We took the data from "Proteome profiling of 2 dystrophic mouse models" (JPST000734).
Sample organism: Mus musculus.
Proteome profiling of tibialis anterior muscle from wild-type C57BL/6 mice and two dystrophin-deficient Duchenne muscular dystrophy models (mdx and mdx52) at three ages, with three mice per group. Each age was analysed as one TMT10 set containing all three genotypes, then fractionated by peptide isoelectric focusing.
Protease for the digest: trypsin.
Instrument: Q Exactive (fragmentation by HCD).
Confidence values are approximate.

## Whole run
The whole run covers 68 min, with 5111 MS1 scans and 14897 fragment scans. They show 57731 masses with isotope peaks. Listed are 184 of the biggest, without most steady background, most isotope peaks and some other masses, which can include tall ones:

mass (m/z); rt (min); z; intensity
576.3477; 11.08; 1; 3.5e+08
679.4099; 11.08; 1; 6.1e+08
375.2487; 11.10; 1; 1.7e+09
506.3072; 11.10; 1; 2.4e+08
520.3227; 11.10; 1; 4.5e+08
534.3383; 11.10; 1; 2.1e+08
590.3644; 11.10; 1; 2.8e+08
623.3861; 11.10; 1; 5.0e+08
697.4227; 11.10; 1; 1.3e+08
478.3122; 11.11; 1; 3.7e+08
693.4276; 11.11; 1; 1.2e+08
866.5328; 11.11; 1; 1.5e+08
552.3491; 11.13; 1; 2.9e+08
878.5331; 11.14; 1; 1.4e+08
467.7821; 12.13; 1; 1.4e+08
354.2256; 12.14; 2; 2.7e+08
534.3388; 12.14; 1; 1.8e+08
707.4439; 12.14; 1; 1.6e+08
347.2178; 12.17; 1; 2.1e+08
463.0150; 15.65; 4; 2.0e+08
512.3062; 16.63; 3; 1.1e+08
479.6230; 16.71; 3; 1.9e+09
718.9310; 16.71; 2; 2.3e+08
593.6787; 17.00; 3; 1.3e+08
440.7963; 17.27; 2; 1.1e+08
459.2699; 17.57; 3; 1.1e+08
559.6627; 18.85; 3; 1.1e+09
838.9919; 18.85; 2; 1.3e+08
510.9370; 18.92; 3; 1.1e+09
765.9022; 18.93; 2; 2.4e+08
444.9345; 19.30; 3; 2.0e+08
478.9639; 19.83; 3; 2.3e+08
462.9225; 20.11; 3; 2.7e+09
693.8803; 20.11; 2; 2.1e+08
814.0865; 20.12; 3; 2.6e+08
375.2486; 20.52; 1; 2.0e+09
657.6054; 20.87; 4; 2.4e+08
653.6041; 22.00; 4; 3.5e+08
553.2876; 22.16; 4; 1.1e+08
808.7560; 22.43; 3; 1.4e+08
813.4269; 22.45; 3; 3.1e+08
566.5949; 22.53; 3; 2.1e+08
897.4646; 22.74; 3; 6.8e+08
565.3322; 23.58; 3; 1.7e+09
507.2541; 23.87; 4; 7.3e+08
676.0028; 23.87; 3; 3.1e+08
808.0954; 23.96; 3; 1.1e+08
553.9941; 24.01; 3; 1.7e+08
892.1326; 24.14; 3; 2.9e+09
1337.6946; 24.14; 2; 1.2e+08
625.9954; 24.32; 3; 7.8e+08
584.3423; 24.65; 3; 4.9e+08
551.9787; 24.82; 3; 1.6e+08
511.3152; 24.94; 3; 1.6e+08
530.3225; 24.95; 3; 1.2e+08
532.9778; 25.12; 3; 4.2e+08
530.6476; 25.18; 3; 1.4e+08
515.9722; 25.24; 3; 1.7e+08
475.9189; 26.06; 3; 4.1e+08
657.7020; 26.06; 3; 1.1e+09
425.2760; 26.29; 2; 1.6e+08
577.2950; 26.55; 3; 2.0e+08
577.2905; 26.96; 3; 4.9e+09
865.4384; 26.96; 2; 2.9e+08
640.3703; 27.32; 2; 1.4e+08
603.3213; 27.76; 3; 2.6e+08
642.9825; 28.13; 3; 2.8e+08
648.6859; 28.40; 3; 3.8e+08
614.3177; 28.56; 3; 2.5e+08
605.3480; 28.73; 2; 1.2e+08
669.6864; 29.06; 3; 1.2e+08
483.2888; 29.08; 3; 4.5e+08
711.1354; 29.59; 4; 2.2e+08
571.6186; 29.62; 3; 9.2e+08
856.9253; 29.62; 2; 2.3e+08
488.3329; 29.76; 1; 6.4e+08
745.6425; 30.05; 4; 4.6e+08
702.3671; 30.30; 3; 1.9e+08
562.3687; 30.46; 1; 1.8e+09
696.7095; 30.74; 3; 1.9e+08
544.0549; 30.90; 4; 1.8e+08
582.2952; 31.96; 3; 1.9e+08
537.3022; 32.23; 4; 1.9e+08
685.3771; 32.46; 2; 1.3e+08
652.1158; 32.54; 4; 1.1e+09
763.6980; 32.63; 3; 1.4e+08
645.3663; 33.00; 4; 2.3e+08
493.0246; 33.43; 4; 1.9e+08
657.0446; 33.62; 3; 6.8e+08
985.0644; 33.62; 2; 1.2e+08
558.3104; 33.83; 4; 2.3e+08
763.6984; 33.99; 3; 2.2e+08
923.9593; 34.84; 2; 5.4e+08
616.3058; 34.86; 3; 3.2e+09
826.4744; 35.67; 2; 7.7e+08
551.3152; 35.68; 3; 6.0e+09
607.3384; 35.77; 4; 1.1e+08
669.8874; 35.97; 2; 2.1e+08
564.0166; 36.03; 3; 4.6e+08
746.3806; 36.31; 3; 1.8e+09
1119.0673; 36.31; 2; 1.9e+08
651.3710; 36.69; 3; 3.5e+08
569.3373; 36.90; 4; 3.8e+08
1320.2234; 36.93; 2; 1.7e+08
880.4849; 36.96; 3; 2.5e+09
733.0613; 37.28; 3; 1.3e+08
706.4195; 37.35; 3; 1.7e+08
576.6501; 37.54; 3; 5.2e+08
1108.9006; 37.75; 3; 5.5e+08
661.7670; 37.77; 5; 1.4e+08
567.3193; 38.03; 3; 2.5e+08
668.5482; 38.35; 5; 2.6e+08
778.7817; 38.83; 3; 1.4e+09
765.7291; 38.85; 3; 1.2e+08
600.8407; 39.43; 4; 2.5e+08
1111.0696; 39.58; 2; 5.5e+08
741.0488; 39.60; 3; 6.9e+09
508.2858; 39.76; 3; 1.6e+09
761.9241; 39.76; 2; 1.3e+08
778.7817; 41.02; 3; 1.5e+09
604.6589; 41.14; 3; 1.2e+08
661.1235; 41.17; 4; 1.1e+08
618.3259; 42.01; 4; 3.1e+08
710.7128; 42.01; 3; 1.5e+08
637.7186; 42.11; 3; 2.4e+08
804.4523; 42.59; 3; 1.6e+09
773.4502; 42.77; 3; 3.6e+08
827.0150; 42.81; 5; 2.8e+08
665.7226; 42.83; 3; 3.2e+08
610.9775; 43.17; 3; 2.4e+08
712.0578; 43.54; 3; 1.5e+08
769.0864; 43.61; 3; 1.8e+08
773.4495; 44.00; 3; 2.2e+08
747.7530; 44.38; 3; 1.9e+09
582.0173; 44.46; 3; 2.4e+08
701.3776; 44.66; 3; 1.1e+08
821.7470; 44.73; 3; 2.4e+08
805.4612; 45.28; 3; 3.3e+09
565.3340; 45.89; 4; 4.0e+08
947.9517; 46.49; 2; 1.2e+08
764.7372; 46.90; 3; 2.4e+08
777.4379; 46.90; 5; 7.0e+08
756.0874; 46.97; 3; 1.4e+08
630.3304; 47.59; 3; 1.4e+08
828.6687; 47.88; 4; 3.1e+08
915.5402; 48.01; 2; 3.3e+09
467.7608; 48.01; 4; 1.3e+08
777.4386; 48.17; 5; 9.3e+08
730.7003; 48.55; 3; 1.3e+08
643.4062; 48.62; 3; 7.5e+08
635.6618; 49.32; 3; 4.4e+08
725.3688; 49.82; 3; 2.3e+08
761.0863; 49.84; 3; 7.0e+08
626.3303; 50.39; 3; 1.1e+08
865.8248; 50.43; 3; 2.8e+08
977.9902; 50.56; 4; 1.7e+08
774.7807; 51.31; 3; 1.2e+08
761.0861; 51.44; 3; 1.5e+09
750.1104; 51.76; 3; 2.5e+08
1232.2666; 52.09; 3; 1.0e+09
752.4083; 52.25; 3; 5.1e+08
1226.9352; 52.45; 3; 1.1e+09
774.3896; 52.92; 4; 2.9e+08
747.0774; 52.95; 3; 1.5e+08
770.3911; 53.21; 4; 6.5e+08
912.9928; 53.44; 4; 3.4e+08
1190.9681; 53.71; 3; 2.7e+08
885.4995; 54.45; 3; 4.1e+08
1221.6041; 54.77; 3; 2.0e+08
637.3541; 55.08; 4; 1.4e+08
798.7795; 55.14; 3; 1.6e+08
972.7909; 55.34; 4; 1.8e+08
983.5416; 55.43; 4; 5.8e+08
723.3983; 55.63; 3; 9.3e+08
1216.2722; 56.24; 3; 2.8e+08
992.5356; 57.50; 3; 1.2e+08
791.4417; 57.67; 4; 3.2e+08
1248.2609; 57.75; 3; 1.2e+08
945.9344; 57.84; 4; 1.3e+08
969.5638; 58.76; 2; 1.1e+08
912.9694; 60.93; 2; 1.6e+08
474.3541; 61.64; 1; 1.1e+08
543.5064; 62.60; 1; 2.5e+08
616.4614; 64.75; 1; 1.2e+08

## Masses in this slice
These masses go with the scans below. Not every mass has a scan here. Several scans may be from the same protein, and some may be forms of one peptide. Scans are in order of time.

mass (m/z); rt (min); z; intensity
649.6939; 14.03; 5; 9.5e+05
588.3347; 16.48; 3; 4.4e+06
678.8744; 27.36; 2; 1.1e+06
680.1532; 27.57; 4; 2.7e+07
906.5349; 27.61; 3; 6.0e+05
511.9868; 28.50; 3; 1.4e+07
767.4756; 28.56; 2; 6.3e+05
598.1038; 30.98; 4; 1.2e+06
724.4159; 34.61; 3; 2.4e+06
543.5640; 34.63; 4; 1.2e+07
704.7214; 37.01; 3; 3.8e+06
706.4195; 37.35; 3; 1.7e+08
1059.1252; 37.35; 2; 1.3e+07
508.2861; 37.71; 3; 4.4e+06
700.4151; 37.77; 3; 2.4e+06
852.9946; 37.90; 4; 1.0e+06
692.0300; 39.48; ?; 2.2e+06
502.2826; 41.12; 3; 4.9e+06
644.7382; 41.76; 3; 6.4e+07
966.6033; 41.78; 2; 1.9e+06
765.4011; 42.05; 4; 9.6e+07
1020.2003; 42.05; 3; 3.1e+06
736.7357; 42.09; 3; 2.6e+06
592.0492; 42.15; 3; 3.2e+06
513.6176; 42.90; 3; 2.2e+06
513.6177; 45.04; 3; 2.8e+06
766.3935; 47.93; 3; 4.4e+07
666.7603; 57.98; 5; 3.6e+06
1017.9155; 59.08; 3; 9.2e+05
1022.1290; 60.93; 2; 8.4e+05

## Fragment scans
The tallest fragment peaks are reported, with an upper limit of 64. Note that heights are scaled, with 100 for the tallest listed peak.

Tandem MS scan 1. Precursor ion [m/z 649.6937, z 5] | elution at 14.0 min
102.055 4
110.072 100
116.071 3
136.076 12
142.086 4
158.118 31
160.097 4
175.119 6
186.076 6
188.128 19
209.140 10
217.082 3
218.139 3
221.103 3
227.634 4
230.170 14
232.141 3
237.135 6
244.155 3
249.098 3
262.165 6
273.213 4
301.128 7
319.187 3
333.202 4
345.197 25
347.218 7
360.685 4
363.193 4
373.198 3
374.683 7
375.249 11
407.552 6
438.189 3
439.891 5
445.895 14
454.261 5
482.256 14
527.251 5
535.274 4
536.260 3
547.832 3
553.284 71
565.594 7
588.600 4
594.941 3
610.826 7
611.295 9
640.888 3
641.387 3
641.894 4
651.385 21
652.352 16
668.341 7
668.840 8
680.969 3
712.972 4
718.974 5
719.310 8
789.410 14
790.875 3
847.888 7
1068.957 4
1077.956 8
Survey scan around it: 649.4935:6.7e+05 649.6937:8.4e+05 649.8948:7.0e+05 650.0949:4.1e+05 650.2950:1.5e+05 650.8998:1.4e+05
Best candidate: [TMT6plex]-DHEHK[TMT6plex]DDEDDSEEDYHHVPSHGR picked at isotope +1
Conf.: confident
Source protein: Histidine rich calcium binding protein (Hrc, G5E8J6)
What each peak is: 102.055 is Imm-E; 110.072 is Imm-H; 136.076 is Imm-Y; 175.119 is y1; 209.140 is int(HV-28); 217.082 is int(SE); 230.170 is intact tag; 232.141 is y2; 237.135 is int(HV); 301.128 is int(YH); 345.197 is b1; 374.683 is b4(2+); 407.552 is b6(3+); 438.189 is int(YHH); 445.895 is b7(3+); 454.261 is a2; 482.256 is b2; 527.251 is b9(3+); 535.274 is y5-18; 536.260 is y5-17; 553.284 is y5; 565.594 is b10(3+); 610.826 is b6(2+); 611.295 is b3; 652.352 is y6; 668.341 is b7(2+); 668.840 is b7(2+)+i; 718.974 is b14(3+); 719.310 is b14(3+)+i; 789.410 is y7; 847.888 is b10(2+); 1068.957 is b14-18(2+); 1077.956 is b14(2+)

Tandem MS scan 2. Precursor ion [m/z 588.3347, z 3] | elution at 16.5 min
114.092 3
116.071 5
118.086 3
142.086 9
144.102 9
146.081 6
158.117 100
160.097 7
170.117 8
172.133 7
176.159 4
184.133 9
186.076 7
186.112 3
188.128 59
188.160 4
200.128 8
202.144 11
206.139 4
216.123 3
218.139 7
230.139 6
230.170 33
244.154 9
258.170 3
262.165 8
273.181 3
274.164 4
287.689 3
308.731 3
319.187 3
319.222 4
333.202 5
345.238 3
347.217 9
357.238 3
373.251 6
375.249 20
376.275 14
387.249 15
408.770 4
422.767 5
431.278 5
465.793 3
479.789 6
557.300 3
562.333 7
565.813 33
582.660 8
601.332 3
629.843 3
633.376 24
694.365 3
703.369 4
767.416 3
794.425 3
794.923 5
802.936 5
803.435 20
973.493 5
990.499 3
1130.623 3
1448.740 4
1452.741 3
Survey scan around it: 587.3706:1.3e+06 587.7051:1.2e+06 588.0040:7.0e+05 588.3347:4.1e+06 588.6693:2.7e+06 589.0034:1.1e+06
Best candidate: [TMT6plex]-GK[TMT6plex]EANGDAGEK[TMT6plex]
Conf.: confident
Source protein: Nucleolar RNA helicase 2 (Ddx21, Q9JIK5)
What each peak is: 230.170 is intact tag; 244.154 is y2-18(2+); 376.275 is y1; 387.249 is b3(2+); 422.767 is b4(2+); 479.789 is b5(2+); 557.300 is b7-17(2+); 562.333 is y3; 565.813 is b7(2+); 582.660 is precursor-17(3+); 601.332 is b8(2+); 629.843 is b9(2+); 633.376 is y4; 694.365 is b10(2+); 990.499 is y8; 1130.623 is b7

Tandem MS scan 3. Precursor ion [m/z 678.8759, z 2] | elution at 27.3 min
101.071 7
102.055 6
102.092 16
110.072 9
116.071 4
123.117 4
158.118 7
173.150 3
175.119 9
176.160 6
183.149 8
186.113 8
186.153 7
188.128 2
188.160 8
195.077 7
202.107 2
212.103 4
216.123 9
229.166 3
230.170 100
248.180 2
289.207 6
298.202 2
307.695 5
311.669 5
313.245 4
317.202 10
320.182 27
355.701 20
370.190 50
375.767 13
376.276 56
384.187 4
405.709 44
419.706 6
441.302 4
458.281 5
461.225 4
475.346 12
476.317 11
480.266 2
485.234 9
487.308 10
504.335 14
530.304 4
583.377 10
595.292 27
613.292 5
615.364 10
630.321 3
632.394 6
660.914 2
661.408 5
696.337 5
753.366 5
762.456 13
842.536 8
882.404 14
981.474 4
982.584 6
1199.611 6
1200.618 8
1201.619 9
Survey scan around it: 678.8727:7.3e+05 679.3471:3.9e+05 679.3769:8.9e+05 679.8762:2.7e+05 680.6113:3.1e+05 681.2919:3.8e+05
Best candidate: [TMT6plex]-SYDTGEVK[TMT6plex]
Conf.: confident
Source protein: Titin (Ttn, A2ASS6)
What each peak is: 102.055 is Imm-E; 230.170 is intact tag; 289.207 is a1; 317.202 is b1; 376.276 is y1; 475.346 is y2; 480.266 is b2; 595.292 is b3; 661.408 is y4; 696.337 is b4; 753.366 is b5; 762.456 is y5; 882.404 is b6; 981.474 is b7

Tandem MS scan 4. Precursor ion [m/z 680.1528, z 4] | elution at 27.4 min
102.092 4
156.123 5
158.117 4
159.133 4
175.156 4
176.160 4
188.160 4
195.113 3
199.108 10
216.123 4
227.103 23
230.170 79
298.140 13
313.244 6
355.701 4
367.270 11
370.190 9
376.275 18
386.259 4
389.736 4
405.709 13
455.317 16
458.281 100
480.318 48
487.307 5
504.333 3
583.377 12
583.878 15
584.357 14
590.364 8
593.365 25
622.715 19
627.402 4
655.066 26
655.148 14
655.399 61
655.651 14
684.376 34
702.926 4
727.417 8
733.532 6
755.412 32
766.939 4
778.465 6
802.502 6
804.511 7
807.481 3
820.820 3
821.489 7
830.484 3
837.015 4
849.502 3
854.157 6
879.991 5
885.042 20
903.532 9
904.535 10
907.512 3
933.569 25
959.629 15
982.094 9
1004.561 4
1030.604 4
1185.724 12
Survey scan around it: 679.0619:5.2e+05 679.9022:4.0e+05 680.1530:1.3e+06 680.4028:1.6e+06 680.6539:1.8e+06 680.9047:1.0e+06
Best candidate: [TMT6plex]-K[Succinyl]PEAPPPK[TMT6plex]EPEPEK[TMT6plex]K[TMT6plex]
Conf.: probable
Source protein: a variant or close relative of Titin (Ttn, A2ASS6)
What each peak is: 195.113 is int(PP); 199.108 is int(PE-28); 227.103 is int(PE); 230.170 is intact tag; 298.140 is int(PEA); 367.270 is y2(2+); 376.275 is y1; 455.317 is int(PK[TMT6plex]); 458.281 is b1; 480.318 is y4(2+); 487.307 is int(K[TMT6plex]E); 584.357 is y6-18(2+); 590.364 is y9(3+); 593.365 is y6(2+); 622.715 is y10(3+); 655.066 is y11(3+); 655.399 is y11(3+)+i; 684.376 is b3; 727.417 is a4; 733.532 is y2; 755.412 is b4; 766.939 is b9(2+); 778.465 is int(PPPK[TMT6plex]E); 879.991 is b11(2+); 885.042 is y9(2+); 907.512 is int(PPK[TMT6plex]EPE); 933.569 is y10(2+); 959.629 is y4; 982.094 is y11(2+); 1185.724 is y6

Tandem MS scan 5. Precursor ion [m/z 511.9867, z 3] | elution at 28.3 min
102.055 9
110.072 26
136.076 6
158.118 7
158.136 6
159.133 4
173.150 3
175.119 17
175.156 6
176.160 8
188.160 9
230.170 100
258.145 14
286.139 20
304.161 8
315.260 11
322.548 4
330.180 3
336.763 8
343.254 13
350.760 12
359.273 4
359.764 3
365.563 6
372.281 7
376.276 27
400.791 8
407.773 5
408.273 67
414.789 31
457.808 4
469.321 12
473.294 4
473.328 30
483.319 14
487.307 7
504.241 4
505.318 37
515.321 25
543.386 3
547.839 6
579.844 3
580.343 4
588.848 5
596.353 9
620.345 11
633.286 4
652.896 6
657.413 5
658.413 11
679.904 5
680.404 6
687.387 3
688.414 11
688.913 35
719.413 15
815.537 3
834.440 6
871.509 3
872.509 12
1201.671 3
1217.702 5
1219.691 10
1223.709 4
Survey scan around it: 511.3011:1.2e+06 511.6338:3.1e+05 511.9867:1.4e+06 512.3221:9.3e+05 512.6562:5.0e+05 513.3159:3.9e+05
Best candidate: [TMT6plex]-IK[TMT6plex]DVDEK[TMT6plex]
Conf.: confident
Source protein: Serine protease HTRA1 (Htra1, Q9R118)
What each peak is: 102.055 is Imm-E; 230.170 is intact tag; 315.260 is a1; 343.254 is b1; 350.760 is b2(2+); 376.276 is y1; 408.273 is b3(2+); 457.808 is b4(2+); 487.307 is y2-18; 505.318 is y2; 515.321 is b5(2+); 579.844 is b6(2+); 580.343 is b6(2+)+i; 596.353 is y6(2+); 620.345 is y3; 687.387 is int(K[TMT6plex]DVD); 719.413 is y4; 815.537 is b3; 834.440 is y5

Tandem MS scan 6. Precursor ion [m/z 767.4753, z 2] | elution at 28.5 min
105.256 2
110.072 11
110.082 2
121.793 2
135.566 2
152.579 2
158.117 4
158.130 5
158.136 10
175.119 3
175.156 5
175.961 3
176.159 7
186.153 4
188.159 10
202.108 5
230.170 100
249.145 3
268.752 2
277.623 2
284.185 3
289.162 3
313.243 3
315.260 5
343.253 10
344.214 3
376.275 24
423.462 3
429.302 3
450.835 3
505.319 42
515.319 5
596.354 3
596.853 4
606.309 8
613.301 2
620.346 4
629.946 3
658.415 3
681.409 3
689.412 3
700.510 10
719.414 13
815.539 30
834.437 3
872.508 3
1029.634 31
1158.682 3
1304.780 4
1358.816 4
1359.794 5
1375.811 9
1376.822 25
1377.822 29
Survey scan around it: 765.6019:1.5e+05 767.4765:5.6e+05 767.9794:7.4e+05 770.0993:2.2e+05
Same neutral mass as scan 5, in a different charge state and at about the same time. Shared peaks include that scan's b3, b5(2+), y1, y2, y3, y4, y5 and y6(2+).
Best candidate: [TMT6plex]-IK[TMT6plex]DVDEK[TMT6plex]
Conf.: confident
Source protein: Serine protease HTRA1 (Htra1, Q9R118)
What each peak is: 230.170 is intact tag; 315.260 is a1; 343.253 is b1; 376.275 is y1; 505.319 is y2; 515.319 is b5(2+); 596.354 is y6(2+); 596.853 is y6(2+)+i; 620.346 is y3; 700.510 is b2; 719.414 is y4; 815.539 is b3; 834.437 is y5; 1029.634 is b5; 1158.682 is b6

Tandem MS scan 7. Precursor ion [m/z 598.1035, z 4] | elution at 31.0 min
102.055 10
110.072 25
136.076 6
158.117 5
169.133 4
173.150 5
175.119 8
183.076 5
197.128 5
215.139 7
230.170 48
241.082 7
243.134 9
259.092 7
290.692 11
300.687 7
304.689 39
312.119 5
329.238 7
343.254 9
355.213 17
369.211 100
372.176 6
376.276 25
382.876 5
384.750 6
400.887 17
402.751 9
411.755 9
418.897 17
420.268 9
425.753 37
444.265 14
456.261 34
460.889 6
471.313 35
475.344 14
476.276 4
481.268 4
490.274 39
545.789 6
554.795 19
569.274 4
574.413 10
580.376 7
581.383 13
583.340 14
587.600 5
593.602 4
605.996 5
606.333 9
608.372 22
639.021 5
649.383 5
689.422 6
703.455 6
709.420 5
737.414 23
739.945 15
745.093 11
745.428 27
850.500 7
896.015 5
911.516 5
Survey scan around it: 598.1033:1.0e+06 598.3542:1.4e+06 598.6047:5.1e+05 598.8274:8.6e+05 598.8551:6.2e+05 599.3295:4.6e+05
Best candidate: [TMT6plex]-VDRPVDTSETK[TMT6plex]EVVK[TMT6plex]
Conf.: confident
Source protein: Titin (Ttn, A2ASS6)
What each peak is: 102.055 is Imm-E; 230.170 is intact tag; 300.687 is b3(2+); 329.238 is b1; 376.276 is y1; 444.265 is b2; 456.261 is b6(2+); 475.344 is y2; 574.413 is y3; 581.383 is y6(2+); 583.340 is b3-17; 593.602 is precursor-18(4+); 605.996 is b12(3+); 606.333 is b12(3+)+i; 639.021 is b13(3+); 649.383 is y13(3+); 689.422 is y8(2+); 703.455 is y4; 739.945 is y9(2+); 911.516 is b6

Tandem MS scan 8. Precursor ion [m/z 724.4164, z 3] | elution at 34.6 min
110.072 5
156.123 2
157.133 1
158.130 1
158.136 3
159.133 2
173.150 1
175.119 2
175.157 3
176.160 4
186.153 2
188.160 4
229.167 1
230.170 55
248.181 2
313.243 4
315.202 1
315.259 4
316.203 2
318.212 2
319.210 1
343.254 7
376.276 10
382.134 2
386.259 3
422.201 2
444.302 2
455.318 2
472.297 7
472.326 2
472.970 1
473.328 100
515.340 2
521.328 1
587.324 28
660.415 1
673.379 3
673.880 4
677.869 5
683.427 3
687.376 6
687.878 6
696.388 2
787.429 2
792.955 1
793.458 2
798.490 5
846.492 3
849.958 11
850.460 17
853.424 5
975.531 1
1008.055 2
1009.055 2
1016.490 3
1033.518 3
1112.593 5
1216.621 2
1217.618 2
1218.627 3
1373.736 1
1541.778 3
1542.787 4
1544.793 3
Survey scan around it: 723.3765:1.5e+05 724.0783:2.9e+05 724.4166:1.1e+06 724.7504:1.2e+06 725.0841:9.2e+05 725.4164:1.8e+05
Best candidate: [TMT6plex]-LEDHEYK[TMT6plex]PLDPK[TMT6plex]
Conf.: confident
Source protein: Calcium homeostasis endoplasmic reticulum protein (Cherp, Q8CGZ0)
What each peak is: 110.072 is Imm-H; 230.170 is intact tag; 315.259 is a1; 343.254 is b1; 376.276 is y1; 382.134 is int(EDH); 444.302 is a2; 455.318 is y2-18; 472.297 is b2; 473.328 is y2; 521.328 is int(YK[TMT6plex]); 587.324 is b3; 683.427 is y4-18; 687.376 is b7(2+); 687.878 is b7(2+)+i; 787.429 is int(HEYK[TMT6plex]); 792.955 is y9(2+); 793.458 is y9(2+)+i; 798.490 is y5; 849.958 is b10(2+); 850.460 is b10(2+)+i; 853.424 is b5; 1016.490 is b6; 1373.736 is b7

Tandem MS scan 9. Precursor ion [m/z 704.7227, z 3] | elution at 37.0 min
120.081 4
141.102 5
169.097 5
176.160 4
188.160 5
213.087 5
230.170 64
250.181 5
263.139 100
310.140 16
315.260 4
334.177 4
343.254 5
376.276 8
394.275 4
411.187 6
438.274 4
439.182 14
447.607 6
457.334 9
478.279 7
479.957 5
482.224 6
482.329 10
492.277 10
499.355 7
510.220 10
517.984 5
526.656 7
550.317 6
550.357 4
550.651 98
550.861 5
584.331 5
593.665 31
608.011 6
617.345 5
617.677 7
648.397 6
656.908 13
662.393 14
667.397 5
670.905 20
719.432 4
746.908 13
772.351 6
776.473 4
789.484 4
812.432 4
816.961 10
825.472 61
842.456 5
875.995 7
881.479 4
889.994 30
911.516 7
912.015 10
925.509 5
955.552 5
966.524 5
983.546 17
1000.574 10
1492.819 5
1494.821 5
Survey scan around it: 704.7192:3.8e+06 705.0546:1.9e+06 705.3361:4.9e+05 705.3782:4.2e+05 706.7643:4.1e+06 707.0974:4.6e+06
Best candidate: [TMT6plex]-LRPGSGGEK[TMT6plex]PPDEAPF
Conf.: confident
Source protein: Titin (Ttn, A2ASS6)
What each peak is: 120.081 is Imm-F; 141.102 is int(AP-28); 169.097 is int(AP); 213.087 is int(PD); 230.170 is intact tag; 250.181 is b2(2+); 263.139 is y2; 310.140 is int(PPD); 315.260 is a1; 334.177 is y3; 343.254 is b1; 439.182 is int(PPDE); 482.329 is b2-17; 492.277 is b8(2+); 499.355 is b2; 510.220 is int(PPDEA); 662.393 is b9-17(2+); 667.397 is int(K[TMT6plex]PPD); 670.905 is b9(2+); 719.432 is b10(2+); 772.351 is y7; 816.961 is b12-17(2+); 825.472 is b12(2+); 881.479 is b13-17(2+); 889.994 is b13(2+); 925.509 is b14(2+); 955.552 is a8; 966.524 is b8-17; 983.546 is b8

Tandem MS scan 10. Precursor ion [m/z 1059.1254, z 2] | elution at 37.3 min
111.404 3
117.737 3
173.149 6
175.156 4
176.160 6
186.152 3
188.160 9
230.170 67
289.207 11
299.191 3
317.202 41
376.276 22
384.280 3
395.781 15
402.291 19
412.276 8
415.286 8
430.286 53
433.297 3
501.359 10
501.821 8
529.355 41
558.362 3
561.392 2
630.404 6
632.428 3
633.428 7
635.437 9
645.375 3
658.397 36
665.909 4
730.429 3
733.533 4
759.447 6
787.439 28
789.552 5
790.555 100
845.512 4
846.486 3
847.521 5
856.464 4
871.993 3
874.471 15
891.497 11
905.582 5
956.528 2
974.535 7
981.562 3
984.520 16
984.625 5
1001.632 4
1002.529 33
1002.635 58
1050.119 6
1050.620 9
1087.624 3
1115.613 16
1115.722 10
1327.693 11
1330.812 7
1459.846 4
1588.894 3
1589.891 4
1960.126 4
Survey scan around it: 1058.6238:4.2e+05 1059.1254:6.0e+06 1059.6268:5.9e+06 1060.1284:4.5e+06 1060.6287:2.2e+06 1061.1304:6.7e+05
Best candidate: [TMT6plex]-SLVEESQLPDGK[TMT6plex]K[TMT6plex]
Conf.: confident
Source protein: Titin (Ttn, A2ASS6)
What each peak is: 230.170 is intact tag; 289.207 is a1; 317.202 is b1; 376.276 is y1; 402.291 is a2; 412.276 is b2-18; 415.286 is int(GK[TMT6plex]); 430.286 is b2; 501.359 is a3; 529.355 is b3; 558.362 is y6(2+); 630.404 is a4; 658.397 is b4; 665.909 is y8(2+); 730.429 is y9(2+); 733.533 is y2; 759.447 is a5; 787.439 is b5; 790.555 is y3; 856.464 is b6-18; 874.471 is b6; 905.582 is y4; 974.535 is a7; 984.520 is b7-18; 984.625 is y5-18; 1002.529 is b7; 1002.635 is y5; 1050.119 is precursor-18(2+); 1050.620 is precursor-17(2+); 1087.624 is a8; 1115.613 is b8; 1115.722 is y6; 1327.693 is b10; 1330.812 is y8; 1459.846 is y9; 1588.894 is y10; 1589.891 is y10+i

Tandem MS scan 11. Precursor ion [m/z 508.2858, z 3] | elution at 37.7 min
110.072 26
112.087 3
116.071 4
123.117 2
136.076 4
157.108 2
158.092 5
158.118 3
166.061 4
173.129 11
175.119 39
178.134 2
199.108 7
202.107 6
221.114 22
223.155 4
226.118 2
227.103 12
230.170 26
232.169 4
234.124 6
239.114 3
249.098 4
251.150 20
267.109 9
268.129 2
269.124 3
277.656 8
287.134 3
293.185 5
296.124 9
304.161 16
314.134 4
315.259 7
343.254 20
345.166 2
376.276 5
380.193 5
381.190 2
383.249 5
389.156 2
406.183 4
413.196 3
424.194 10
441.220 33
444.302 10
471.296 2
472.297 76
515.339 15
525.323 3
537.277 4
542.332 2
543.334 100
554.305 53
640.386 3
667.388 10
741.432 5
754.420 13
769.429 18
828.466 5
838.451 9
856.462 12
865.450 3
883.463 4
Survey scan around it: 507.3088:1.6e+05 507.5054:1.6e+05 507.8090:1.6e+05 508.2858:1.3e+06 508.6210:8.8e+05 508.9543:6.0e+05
Best candidate: [TMT6plex]-LEAPESILHER
Conf.: confident
Source protein: Titin (Ttn, A2ASS6)
What each peak is: 110.072 is Imm-H; 112.087 is Imm-R-17; 157.108 is y1-18; 158.092 is y1-17; 175.119 is y1; 199.108 is int(PE-28); 221.114 is y3(2+); 223.155 is int(LH-28); 227.103 is int(PE); 230.170 is intact tag; 239.114 is int(HE-28); 249.098 is int(HE-18); 251.150 is int(LH); 267.109 is int(HE); 277.656 is y4(2+); 287.134 is y2-17; 296.124 is int(PES-18); 304.161 is y2; 314.134 is int(PES); 315.259 is a1; 343.254 is b1; 380.193 is int(LHE); 424.194 is y3-17; 441.220 is y3; 444.302 is a2; 472.297 is b2; 515.339 is a3; 525.323 is b3-18; 537.277 is y4-17; 543.334 is b3; 554.305 is y4; 640.386 is b4; 667.388 is y5; 741.432 is a5; 754.420 is y6; 769.429 is b5; 828.466 is a6; 838.451 is b6-18; 856.462 is b6; 865.450 is y7-18; 883.463 is y7

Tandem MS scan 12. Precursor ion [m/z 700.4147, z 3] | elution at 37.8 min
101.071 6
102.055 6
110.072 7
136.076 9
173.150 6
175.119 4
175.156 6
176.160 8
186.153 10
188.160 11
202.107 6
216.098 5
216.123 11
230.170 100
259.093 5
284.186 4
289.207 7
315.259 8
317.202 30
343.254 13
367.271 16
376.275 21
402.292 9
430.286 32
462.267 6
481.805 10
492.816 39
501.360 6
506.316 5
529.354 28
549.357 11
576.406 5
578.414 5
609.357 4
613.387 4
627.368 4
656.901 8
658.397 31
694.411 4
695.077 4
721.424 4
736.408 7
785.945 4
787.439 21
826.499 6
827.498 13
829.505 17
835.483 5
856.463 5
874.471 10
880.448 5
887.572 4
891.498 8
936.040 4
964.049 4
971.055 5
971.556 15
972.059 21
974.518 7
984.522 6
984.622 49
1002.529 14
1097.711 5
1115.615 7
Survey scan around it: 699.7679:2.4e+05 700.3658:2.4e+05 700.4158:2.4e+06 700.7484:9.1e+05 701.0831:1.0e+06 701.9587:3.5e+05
Compared with scan 10, the neutral mass is about 18.01 Da lighter. Recurring here: that scan's b2, b3, b4, b5, b6, b7, b8 and y1. Moved by the same mass, divided by the ion's charge: scan 10's y4 to 887.572, y5 to 984.622, y6 to 1097.711, y6(2+) to 549.357, y8(2+) to 656.901.
Best candidate: [TMT6plex]-SLVEESQLPD[Dehydrated]GK[TMT6plex]K[TMT6plex]
Conf.: probable
Source protein: Titin (Ttn, A2ASS6)
What each peak is: 101.071 is Imm-Q; 102.055 is Imm-E; 216.098 is int(SQ); 230.170 is intact tag; 259.093 is int(EE); 289.207 is a1; 317.202 is b1; 367.271 is y2(2+); 376.275 is y1; 402.292 is a2; 430.286 is b2; 492.816 is y5(2+); 501.360 is a3; 529.354 is b3; 549.357 is y6(2+); 609.357 is int(PD[Dehydrated]GK[TMT6plex]); 613.387 is y7(2+); 656.901 is y8(2+); 658.397 is b4; 694.411 is precursor-18(3+); 721.424 is y9(2+); 785.945 is y10(2+); 787.439 is b5; 835.483 is y11(2+); 856.463 is b6-18; 874.471 is b6; 887.572 is y4; 984.522 is b7-18; 984.622 is y5; 1002.529 is b7; 1097.711 is y6; 1115.615 is b8

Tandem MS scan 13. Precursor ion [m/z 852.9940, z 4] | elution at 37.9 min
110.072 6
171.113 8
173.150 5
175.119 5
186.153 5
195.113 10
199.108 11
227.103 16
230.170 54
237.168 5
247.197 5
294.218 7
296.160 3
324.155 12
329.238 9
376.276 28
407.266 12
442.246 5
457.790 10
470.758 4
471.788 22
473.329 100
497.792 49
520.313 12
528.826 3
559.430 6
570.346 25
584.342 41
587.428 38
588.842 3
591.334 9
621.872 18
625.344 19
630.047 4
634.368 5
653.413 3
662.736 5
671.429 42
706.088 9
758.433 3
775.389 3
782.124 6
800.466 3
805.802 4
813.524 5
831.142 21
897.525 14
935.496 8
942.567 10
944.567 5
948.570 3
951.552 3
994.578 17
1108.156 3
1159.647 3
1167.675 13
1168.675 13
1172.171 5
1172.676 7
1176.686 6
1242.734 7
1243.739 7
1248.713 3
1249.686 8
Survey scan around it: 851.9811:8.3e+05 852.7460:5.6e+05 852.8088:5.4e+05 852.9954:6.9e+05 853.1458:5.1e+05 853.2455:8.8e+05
Best candidate: [TMT6plex]-K[TMT6plex]PEEPQPPPK[TMT6plex]AVEVEAPPEPTPK[TMT6plex] picked at isotope +1
Conf.: possible
Source protein: Titin (Ttn, A2ASS6), if the peptide is right
What each peak is: 171.113 is int(AV); 195.113 is int(PP); 199.108 is int(PT); 227.103 is int(PE); 230.170 is intact tag; 237.168 is y2(2+); 294.218 is b1(2+); 296.160 is int(PTP); 324.155 is int(PPE); 376.276 is y1; 407.266 is b3(2+); 471.788 is b4(2+); 473.329 is y2; 497.792 is y7(2+); 520.313 is b5(2+); 559.430 is a1; 584.342 is b6(2+); 587.428 is b1; 653.413 is y4-18; 662.736 is b12(3+); 671.429 is y4; 800.466 is y5; 813.524 is b3; 897.525 is y6; 942.567 is b4; 994.578 is y7; 1167.675 is b6; 1168.675 is b6+i; 1172.171 is b15(2+); 1172.676 is b15(2+)+i

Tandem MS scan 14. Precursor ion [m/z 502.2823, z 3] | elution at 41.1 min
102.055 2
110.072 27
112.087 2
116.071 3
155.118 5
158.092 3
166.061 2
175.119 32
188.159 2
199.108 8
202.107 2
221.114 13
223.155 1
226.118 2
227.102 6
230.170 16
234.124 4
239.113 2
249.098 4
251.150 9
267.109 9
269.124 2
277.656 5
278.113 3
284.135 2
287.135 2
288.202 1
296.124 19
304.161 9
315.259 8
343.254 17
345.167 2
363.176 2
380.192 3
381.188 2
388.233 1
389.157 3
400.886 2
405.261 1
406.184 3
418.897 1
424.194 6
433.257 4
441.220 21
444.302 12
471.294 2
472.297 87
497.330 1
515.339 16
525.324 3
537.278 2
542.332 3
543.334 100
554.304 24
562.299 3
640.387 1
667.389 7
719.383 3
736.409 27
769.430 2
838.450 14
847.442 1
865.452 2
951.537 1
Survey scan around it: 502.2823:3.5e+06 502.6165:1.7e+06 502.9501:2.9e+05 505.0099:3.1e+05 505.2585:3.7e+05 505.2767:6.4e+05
Against scan 11, the neutral mass is about 18.01 Da lighter. Shared peaks include scan 11's b5, y1, y2, y3, y3(2+), y4, y4(2+) and y5. Moved by the same mass: that scan's b6 to 838.450, y6 to 736.409, y7 to 865.452.
Best candidate: [TMT6plex]-LEAPES[Dehydrated]ILHER
Conf.: probable
Source protein: Titin (Ttn, A2ASS6)
What each peak is: 102.055 is Imm-E; 110.072 is Imm-H; 112.087 is Imm-R-17; 158.092 is y1-17; 175.119 is y1; 199.108 is int(PE-28); 221.114 is y3(2+); 223.155 is int(LH-28); 227.102 is int(PE); 230.170 is intact tag; 239.113 is int(HE-28); 249.098 is int(HE-18); 251.150 is int(LH); 267.109 is int(HE); 277.656 is y4(2+); 278.113 is int(PES[Dehydrated]-18); 287.135 is y2-17; 296.124 is int(PES[Dehydrated]); 304.161 is y2; 315.259 is a1; 343.254 is b1; 380.192 is int(LHE); 424.194 is y3-17; 433.257 is int(S[Dehydrated]ILH); 441.220 is y3; 444.302 is a2; 472.297 is b2; 515.339 is a3; 525.324 is b3-18; 537.278 is y4-17; 543.334 is b3; 554.304 is y4; 640.387 is b4; 667.389 is y5; 719.383 is y6-17; 736.409 is y6; 769.430 is b5; 838.450 is b6; 847.442 is y7-18; 865.452 is y7; 951.537 is b7

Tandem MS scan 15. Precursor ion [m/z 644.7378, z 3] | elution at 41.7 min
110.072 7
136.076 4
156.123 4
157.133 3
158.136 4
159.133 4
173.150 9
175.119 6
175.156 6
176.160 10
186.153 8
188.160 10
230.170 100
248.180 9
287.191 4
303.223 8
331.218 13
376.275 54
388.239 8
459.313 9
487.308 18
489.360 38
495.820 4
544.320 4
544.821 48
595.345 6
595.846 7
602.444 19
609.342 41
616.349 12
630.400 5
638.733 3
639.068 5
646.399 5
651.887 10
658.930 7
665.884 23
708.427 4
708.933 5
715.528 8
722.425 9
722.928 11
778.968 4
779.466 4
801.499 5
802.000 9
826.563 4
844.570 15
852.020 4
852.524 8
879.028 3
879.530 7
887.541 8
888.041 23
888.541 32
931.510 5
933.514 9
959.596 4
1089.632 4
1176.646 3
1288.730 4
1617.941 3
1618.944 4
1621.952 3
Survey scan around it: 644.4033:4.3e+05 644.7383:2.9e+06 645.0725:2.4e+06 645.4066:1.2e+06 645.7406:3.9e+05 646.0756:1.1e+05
Best candidate: [TMT6plex]-TGVEK[TMT6plex]DEIILK[TMT6plex]
Conf.: confident
Source protein: Titin (Ttn, A2ASS6)
What each peak is: 230.170 is intact tag; 303.223 is a1; 331.218 is b1; 376.275 is y1; 388.239 is b2; 459.313 is a3; 487.308 is b3; 489.360 is y2; 544.821 is b6(2+); 602.444 is y3; 609.342 is b7(2+); 616.349 is b4; 638.733 is precursor-18(3+); 639.068 is precursor-17(3+); 658.930 is y7(2+); 665.884 is b8(2+); 715.528 is y4; 722.425 is b9(2+); 722.928 is b9(2+)+i; 778.968 is b10(2+); 779.466 is b10(2+)+i; 801.499 is y10(2+); 802.000 is y10(2+)+i; 826.563 is y5-18; 844.570 is y5; 959.596 is y6

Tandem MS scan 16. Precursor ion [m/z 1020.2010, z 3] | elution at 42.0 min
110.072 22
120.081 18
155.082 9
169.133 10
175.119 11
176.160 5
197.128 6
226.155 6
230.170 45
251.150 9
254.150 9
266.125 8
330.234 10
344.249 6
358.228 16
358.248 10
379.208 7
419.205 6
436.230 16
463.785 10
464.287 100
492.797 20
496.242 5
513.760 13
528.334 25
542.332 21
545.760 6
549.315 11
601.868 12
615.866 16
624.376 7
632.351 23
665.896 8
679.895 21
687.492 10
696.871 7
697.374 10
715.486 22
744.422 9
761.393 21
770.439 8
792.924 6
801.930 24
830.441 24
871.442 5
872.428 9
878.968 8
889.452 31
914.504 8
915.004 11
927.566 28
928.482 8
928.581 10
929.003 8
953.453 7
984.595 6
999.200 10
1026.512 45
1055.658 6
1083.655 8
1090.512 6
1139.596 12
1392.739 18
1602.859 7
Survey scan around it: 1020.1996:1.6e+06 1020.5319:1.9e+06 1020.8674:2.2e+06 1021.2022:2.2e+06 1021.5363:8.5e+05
Best candidate: [TMT6plex]-QK[TMT6plex]PDGVFQEDGPVIHQEM[Oxidation]IGGFR
Conf.: confident
Source protein: Complement C3 (C3, P01027)
What each peak is: 110.072 is Imm-H; 120.081 is Imm-F; 155.082 is int(GP); 169.133 is int(PV-28); 175.119 is y1; 197.128 is int(PV); 230.170 is intact tag; 251.150 is int(IH); 254.150 is int(GPV); 266.125 is int(HQ); 330.234 is a1; 358.228 is b1; 358.248 is b2(2+); 379.208 is y3; 419.205 is y4-17; 436.230 is y4; 464.287 is b4(2+); 492.797 is b5(2+); 513.760 is y9-64(2+); 542.332 is b6(2+); 545.760 is y9(2+); 549.315 is y5; 615.866 is b7(2+); 632.351 is y6-64; 679.895 is b8(2+); 687.492 is a2; 715.486 is b2; 744.422 is b9(2+); 761.393 is y7-64; 792.924 is b10-18(2+); 801.930 is b10(2+); 830.441 is b11(2+); 878.968 is b12(2+); 889.452 is y8-64; 927.566 is b4; 953.453 is y8; 984.595 is b5; 1026.512 is y9-64; 1055.658 is a6; 1083.655 is b6; 1090.512 is y9; 1139.596 is y10-64; 1392.739 is y13-64; 1602.859 is b10

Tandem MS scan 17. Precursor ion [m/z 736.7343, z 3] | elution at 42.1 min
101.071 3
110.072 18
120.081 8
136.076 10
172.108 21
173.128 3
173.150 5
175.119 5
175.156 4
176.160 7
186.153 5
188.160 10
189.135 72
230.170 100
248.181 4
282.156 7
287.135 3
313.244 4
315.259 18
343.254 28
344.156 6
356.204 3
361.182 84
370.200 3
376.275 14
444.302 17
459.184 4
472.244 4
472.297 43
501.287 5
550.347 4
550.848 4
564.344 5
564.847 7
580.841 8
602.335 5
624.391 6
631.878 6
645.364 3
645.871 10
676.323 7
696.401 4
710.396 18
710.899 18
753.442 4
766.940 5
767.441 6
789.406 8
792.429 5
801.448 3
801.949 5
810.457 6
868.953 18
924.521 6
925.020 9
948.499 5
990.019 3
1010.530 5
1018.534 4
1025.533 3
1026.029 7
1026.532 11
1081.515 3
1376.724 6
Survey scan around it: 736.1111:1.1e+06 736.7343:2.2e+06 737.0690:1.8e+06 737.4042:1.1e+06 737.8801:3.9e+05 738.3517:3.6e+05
Best candidate: [TMT6plex]-LEPSNK[TMT6plex]YEISIDGDR[Methyl]
Conf.: probable
Not ruled out: [TMT6plex]-LEPSNK[TMT6plex]YEISIDGD[Methyl]R, unlikely
Localization is not certain.
Source protein: Titin (Ttn, A2ASS6)
What each peak is, assuming the first: 136.076 is Imm-Y; 172.108 is y1-17; 189.135 is y1; 230.170 is intact tag; 287.135 is y2-17; 315.259 is a1; 343.254 is b1; 344.156 is y3-17; 361.182 is y3; 444.302 is a2; 459.184 is y4-17; 472.297 is b2; 564.344 is b6(2+); 645.871 is b7(2+); 676.323 is y6; 710.396 is b8(2+); 710.899 is b8(2+)+i; 766.940 is b9(2+); 767.441 is b9(2+)+i; 789.406 is y7; 801.448 is b10-18(2+); 801.949 is b10-17(2+); 810.457 is b10(2+); 868.953 is y13(2+); 948.499 is int(PSNK[TMT6plex]YE); 1010.530 is b14(2+); 1081.515 is y9

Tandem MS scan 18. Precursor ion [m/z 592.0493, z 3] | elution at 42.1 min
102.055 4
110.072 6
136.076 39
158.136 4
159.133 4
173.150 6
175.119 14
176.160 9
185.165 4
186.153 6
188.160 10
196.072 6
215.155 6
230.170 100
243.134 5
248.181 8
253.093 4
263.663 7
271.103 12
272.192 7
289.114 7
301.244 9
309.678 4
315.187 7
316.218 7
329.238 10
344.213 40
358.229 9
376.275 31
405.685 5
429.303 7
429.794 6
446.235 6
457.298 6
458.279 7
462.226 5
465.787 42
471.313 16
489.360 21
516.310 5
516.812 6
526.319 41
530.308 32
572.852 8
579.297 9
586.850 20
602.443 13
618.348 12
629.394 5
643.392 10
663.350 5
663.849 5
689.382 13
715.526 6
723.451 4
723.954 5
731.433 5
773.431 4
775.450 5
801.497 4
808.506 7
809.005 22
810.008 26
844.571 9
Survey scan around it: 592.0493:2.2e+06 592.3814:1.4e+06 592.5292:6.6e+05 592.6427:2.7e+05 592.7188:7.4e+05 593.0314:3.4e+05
Compared with scan 15, this peptide measures about 158.07 Da lighter. Shared peaks include that scan's y1, y2, y3, y4 and y5. Moved by the same mass, divided by the ion's charge: scan 15's b3 to 329.238 (b1 here), b4 to 458.279 (b2 here), b6(2+) to 465.787 (b4(2+) here), b7(2+) to 530.308 (b5(2+) here), b8(2+) to 586.850 (b6(2+) here).
Best candidate: [TMT6plex]-VEK[TMT6plex]DEIILK[TMT6plex]
Conf.: confident
Source protein: Titin (Ttn, A2ASS6)
What each peak is: 102.055 is Imm-E; 230.170 is intact tag; 301.244 is a1; 329.238 is b1; 376.275 is y1; 458.279 is b2; 465.787 is b4(2+); 489.360 is y2; 530.308 is b5(2+); 586.850 is b6(2+); 602.443 is y3; 643.392 is b7(2+); 715.526 is y4; 723.451 is y8(2+); 723.954 is y8(2+)+i; 844.571 is y5

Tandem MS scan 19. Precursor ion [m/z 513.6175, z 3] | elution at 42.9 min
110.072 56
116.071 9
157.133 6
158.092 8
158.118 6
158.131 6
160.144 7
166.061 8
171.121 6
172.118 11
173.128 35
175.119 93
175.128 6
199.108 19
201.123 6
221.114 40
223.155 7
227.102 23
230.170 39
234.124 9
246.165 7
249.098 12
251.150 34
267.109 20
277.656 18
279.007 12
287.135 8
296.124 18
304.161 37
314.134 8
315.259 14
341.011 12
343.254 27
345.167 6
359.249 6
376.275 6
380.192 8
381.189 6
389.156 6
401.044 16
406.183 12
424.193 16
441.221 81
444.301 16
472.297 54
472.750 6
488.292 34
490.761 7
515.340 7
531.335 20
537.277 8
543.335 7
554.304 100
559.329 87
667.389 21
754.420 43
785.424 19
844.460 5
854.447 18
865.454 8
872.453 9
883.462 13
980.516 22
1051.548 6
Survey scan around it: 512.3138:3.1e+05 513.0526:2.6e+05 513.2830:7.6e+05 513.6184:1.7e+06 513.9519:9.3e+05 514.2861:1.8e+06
Best candidate: no peptide assigned

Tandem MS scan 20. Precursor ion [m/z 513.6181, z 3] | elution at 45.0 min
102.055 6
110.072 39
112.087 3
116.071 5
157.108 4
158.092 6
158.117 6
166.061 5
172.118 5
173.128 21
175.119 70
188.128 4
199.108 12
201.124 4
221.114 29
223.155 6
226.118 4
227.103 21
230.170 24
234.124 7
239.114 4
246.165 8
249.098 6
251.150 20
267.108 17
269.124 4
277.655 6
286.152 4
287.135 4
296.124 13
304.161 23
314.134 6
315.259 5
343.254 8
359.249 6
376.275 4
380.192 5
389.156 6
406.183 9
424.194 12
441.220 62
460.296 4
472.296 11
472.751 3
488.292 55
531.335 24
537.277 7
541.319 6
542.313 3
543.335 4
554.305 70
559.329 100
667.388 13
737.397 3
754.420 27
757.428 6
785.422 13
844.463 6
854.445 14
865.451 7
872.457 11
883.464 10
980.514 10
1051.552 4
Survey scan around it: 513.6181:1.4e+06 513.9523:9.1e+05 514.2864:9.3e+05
Best candidate: unidentified

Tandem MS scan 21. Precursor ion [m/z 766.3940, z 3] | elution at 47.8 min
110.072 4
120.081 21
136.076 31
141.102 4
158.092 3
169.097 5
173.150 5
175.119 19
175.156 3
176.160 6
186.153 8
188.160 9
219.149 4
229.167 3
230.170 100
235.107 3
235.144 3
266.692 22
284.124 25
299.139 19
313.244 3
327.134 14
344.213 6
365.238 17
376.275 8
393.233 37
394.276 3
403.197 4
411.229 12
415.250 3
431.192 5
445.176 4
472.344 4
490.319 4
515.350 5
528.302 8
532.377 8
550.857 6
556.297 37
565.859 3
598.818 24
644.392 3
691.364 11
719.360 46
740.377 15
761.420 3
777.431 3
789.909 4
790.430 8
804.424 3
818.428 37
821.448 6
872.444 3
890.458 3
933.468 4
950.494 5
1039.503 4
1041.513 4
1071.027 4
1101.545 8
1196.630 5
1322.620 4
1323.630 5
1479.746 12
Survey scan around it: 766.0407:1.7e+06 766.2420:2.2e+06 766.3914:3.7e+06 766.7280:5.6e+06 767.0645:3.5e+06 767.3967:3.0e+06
Best candidate: [TMT6plex]-YYYVPADFVEC[Carbamidomethyl]EK[TMT6plex]R
Conf.: confident
Source protein: Phosphorylase b kinase regulatory subunit beta (Phkb, Q7TSH2)
What each peak is: 120.081 is Imm-F; 136.076 is Imm-Y; 141.102 is int(PA-28); 158.092 is y1-17; 169.097 is int(PA); 175.119 is y1; 230.170 is intact tag; 266.692 is y2(2+); 284.124 is int(PAD); 299.139 is int(YY-28); 327.134 is int(YY); 365.238 is a1; 393.233 is b1; 411.229 is y4(2+); 431.192 is int(PADF); 515.350 is y2-17; 528.302 is a2; 532.377 is y2; 556.297 is b2; 598.818 is y7(2+); 644.392 is y3-17; 691.364 is a3; 719.360 is b3; 740.377 is y10(2+); 789.909 is y11(2+); 790.430 is a4; 804.424 is y4-17; 818.428 is b4; 821.448 is y4; 933.468 is y5-17; 950.494 is y5; 1101.545 is b7; 1196.630 is y7; 1479.746 is y10

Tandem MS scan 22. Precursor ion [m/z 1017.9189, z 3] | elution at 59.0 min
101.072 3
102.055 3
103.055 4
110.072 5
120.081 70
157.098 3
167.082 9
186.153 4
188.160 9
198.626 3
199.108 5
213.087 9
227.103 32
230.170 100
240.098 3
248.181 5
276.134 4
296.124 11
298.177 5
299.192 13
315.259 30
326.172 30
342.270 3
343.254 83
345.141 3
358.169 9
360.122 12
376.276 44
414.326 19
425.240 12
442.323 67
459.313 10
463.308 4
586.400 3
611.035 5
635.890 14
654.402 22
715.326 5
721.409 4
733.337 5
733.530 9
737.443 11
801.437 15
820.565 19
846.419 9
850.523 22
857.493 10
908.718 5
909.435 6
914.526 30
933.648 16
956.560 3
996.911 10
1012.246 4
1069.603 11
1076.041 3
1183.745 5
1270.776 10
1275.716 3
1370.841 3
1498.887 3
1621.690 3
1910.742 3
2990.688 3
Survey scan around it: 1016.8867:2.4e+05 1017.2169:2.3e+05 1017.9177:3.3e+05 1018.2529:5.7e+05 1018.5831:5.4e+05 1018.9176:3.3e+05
Best candidate: [TMT6plex]-LVPDM[Oxidation]IPEVVSEQVSSYLSK[TMT6plex]K[TMT6plex]
Conf.: confident
Source protein: Cytosolic non-specific dipeptidase (Cndp2, Q9D1A2)
What each peak is: 101.072 is Imm-Q; 102.055 is Imm-E; 199.108 is int(PE-28); 213.087 is int(PD); 227.103 is int(PE); 230.170 is intact tag; 315.259 is a1; 326.172 is int(PEV); 343.254 is b1; 345.141 is int(SEQ); 360.122 is int(PDM[Oxidation]); 376.276 is y1; 414.326 is a2; 425.240 is int(PEVV); 442.323 is b2; 635.890 is y7(2+); 654.402 is b4; 733.530 is y2; 737.443 is b5-64; 801.437 is b5; 820.565 is y3; 850.523 is b6-64; 857.493 is y11(2+); 914.526 is b6; 933.648 is y4; 956.560 is y13(2+); 1012.246 is precursor-17(3+); 1069.603 is y15(2+); 1183.745 is y6; 1270.776 is y7

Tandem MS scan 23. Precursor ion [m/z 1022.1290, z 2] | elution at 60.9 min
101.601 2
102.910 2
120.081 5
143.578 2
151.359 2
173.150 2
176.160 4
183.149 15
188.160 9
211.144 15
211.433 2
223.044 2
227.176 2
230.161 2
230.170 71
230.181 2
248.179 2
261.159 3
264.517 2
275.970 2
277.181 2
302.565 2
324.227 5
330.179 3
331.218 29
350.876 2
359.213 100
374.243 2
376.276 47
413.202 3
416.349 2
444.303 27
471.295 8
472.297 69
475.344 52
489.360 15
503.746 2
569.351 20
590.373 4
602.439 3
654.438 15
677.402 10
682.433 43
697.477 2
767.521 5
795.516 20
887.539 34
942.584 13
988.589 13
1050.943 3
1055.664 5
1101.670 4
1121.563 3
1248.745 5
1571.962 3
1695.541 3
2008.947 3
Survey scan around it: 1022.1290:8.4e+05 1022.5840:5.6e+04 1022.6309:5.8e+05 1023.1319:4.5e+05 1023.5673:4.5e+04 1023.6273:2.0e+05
Best candidate: [TMT6plex]-ELPLIFITPLSDVK[TMT6plex]
Conf.: confident
Source protein: Titin (Ttn, A2ASS6)
What each peak is: 120.081 is Imm-F; 183.149 is int(LP-28); 211.144 is int(LP); 227.176 is int(LI); 230.170 is intact tag; 261.159 is int(IF); 324.227 is int(LPL); 331.218 is a1; 359.213 is b1; 374.243 is int(LIF); 376.276 is y1; 413.202 is int(PLSD); 444.303 is a2; 471.295 is int(PLIF); 472.297 is b2; 475.344 is y2; 569.351 is b3; 590.373 is y3; 654.438 is a4; 677.402 is y4; 682.433 is b4; 767.521 is a5; 795.516 is b5; 887.539 is y6; 942.584 is b6; 988.589 is y7; 1055.664 is b7; 1101.670 is y8; 1248.745 is y9; 1571.962 is y12

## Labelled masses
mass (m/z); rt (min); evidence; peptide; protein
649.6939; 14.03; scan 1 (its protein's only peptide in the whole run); [TMT6plex]-DHEHK[TMT6plex]DDEDDSEEDYHHVPSHGR picked at isotope +1; Hrc (rests on one peptide)
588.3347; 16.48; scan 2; [TMT6plex]-GK[TMT6plex]EANGDAGEK[TMT6plex]; Ddx21
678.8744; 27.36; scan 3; [TMT6plex]-SYDTGEVK[TMT6plex]; Ttn
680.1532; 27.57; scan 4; [TMT6plex]-K[Succinyl]PEAPPPK[TMT6plex]EPEPEK[TMT6plex]K[TMT6plex]; a variant or close relative of Ttn
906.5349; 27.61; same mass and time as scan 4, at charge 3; [TMT6plex]-K[Succinyl]PEAPPPK[TMT6plex]EPEPEK[TMT6plex]K[TMT6plex]; a variant or close relative of Ttn
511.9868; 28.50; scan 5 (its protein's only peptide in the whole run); [TMT6plex]-IK[TMT6plex]DVDEK[TMT6plex]; Htra1 (rests on one peptide)
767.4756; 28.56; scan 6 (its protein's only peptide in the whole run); [TMT6plex]-IK[TMT6plex]DVDEK[TMT6plex]; Htra1 (rests on one peptide)
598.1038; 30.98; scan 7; [TMT6plex]-VDRPVDTSETK[TMT6plex]EVVK[TMT6plex]; Ttn
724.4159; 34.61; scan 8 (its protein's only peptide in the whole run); [TMT6plex]-LEDHEYK[TMT6plex]PLDPK[TMT6plex]; Cherp (rests on one peptide)
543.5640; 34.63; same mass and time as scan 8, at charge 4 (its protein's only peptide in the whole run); [TMT6plex]-LEDHEYK[TMT6plex]PLDPK[TMT6plex]; Cherp (rests on one peptide)
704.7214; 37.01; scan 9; [TMT6plex]-LRPGSGGEK[TMT6plex]PPDEAPF; Ttn
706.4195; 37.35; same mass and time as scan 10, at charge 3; [TMT6plex]-SLVEESQLPDGK[TMT6plex]K[TMT6plex]; Ttn
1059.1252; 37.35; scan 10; [TMT6plex]-SLVEESQLPDGK[TMT6plex]K[TMT6plex]; Ttn
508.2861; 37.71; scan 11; [TMT6plex]-LEAPESILHER; Ttn
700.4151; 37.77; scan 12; [TMT6plex]-SLVEESQLPD[Dehydrated]GK[TMT6plex]K[TMT6plex]; Ttn
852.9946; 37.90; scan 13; [TMT6plex]-K[TMT6plex]PEEPQPPPK[TMT6plex]AVEVEAPPEPTPK[TMT6plex] picked at isotope +1 (uncertain); Ttn, if the peptide is right
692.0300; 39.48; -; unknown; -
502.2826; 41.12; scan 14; [TMT6plex]-LEAPES[Dehydrated]ILHER; Ttn
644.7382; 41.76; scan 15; [TMT6plex]-TGVEK[TMT6plex]DEIILK[TMT6plex]; Ttn
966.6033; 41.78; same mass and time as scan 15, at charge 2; [TMT6plex]-TGVEK[TMT6plex]DEIILK[TMT6plex]; Ttn
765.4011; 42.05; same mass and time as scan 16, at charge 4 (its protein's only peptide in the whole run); [TMT6plex]-QK[TMT6plex]PDGVFQEDGPVIHQEM[Oxidation]IGGFR; C3 (rests on one peptide)
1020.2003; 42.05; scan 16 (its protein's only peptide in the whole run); [TMT6plex]-QK[TMT6plex]PDGVFQEDGPVIHQEM[Oxidation]IGGFR; C3 (rests on one peptide)
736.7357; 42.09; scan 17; [TMT6plex]-LEPSNK[TMT6plex]YEISIDGDR[Methyl] (site uncertain); Ttn
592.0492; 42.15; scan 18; [TMT6plex]-VEK[TMT6plex]DEIILK[TMT6plex]; Ttn
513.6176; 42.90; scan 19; unknown; -
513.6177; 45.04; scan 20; unknown; -
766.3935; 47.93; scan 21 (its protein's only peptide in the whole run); [TMT6plex]-YYYVPADFVEC[Carbamidomethyl]EK[TMT6plex]R; Phkb (rests on one peptide)
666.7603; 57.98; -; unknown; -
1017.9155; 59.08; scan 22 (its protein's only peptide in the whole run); [TMT6plex]-LVPDM[Oxidation]IPEVVSEQVSSYLSK[TMT6plex]K[TMT6plex]; Cndp2 (rests on one peptide)
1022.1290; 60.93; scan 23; [TMT6plex]-ELPLIFITPLSDVK[TMT6plex]; Ttn

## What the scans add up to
- Scans 3, 4, 7, 9, 10, 11, 12, 14, 15, 17, 18 and 23: 10 peptides of Titin (Ttn, A2ASS6) or of its close relatives. Scan 13 may belong here too.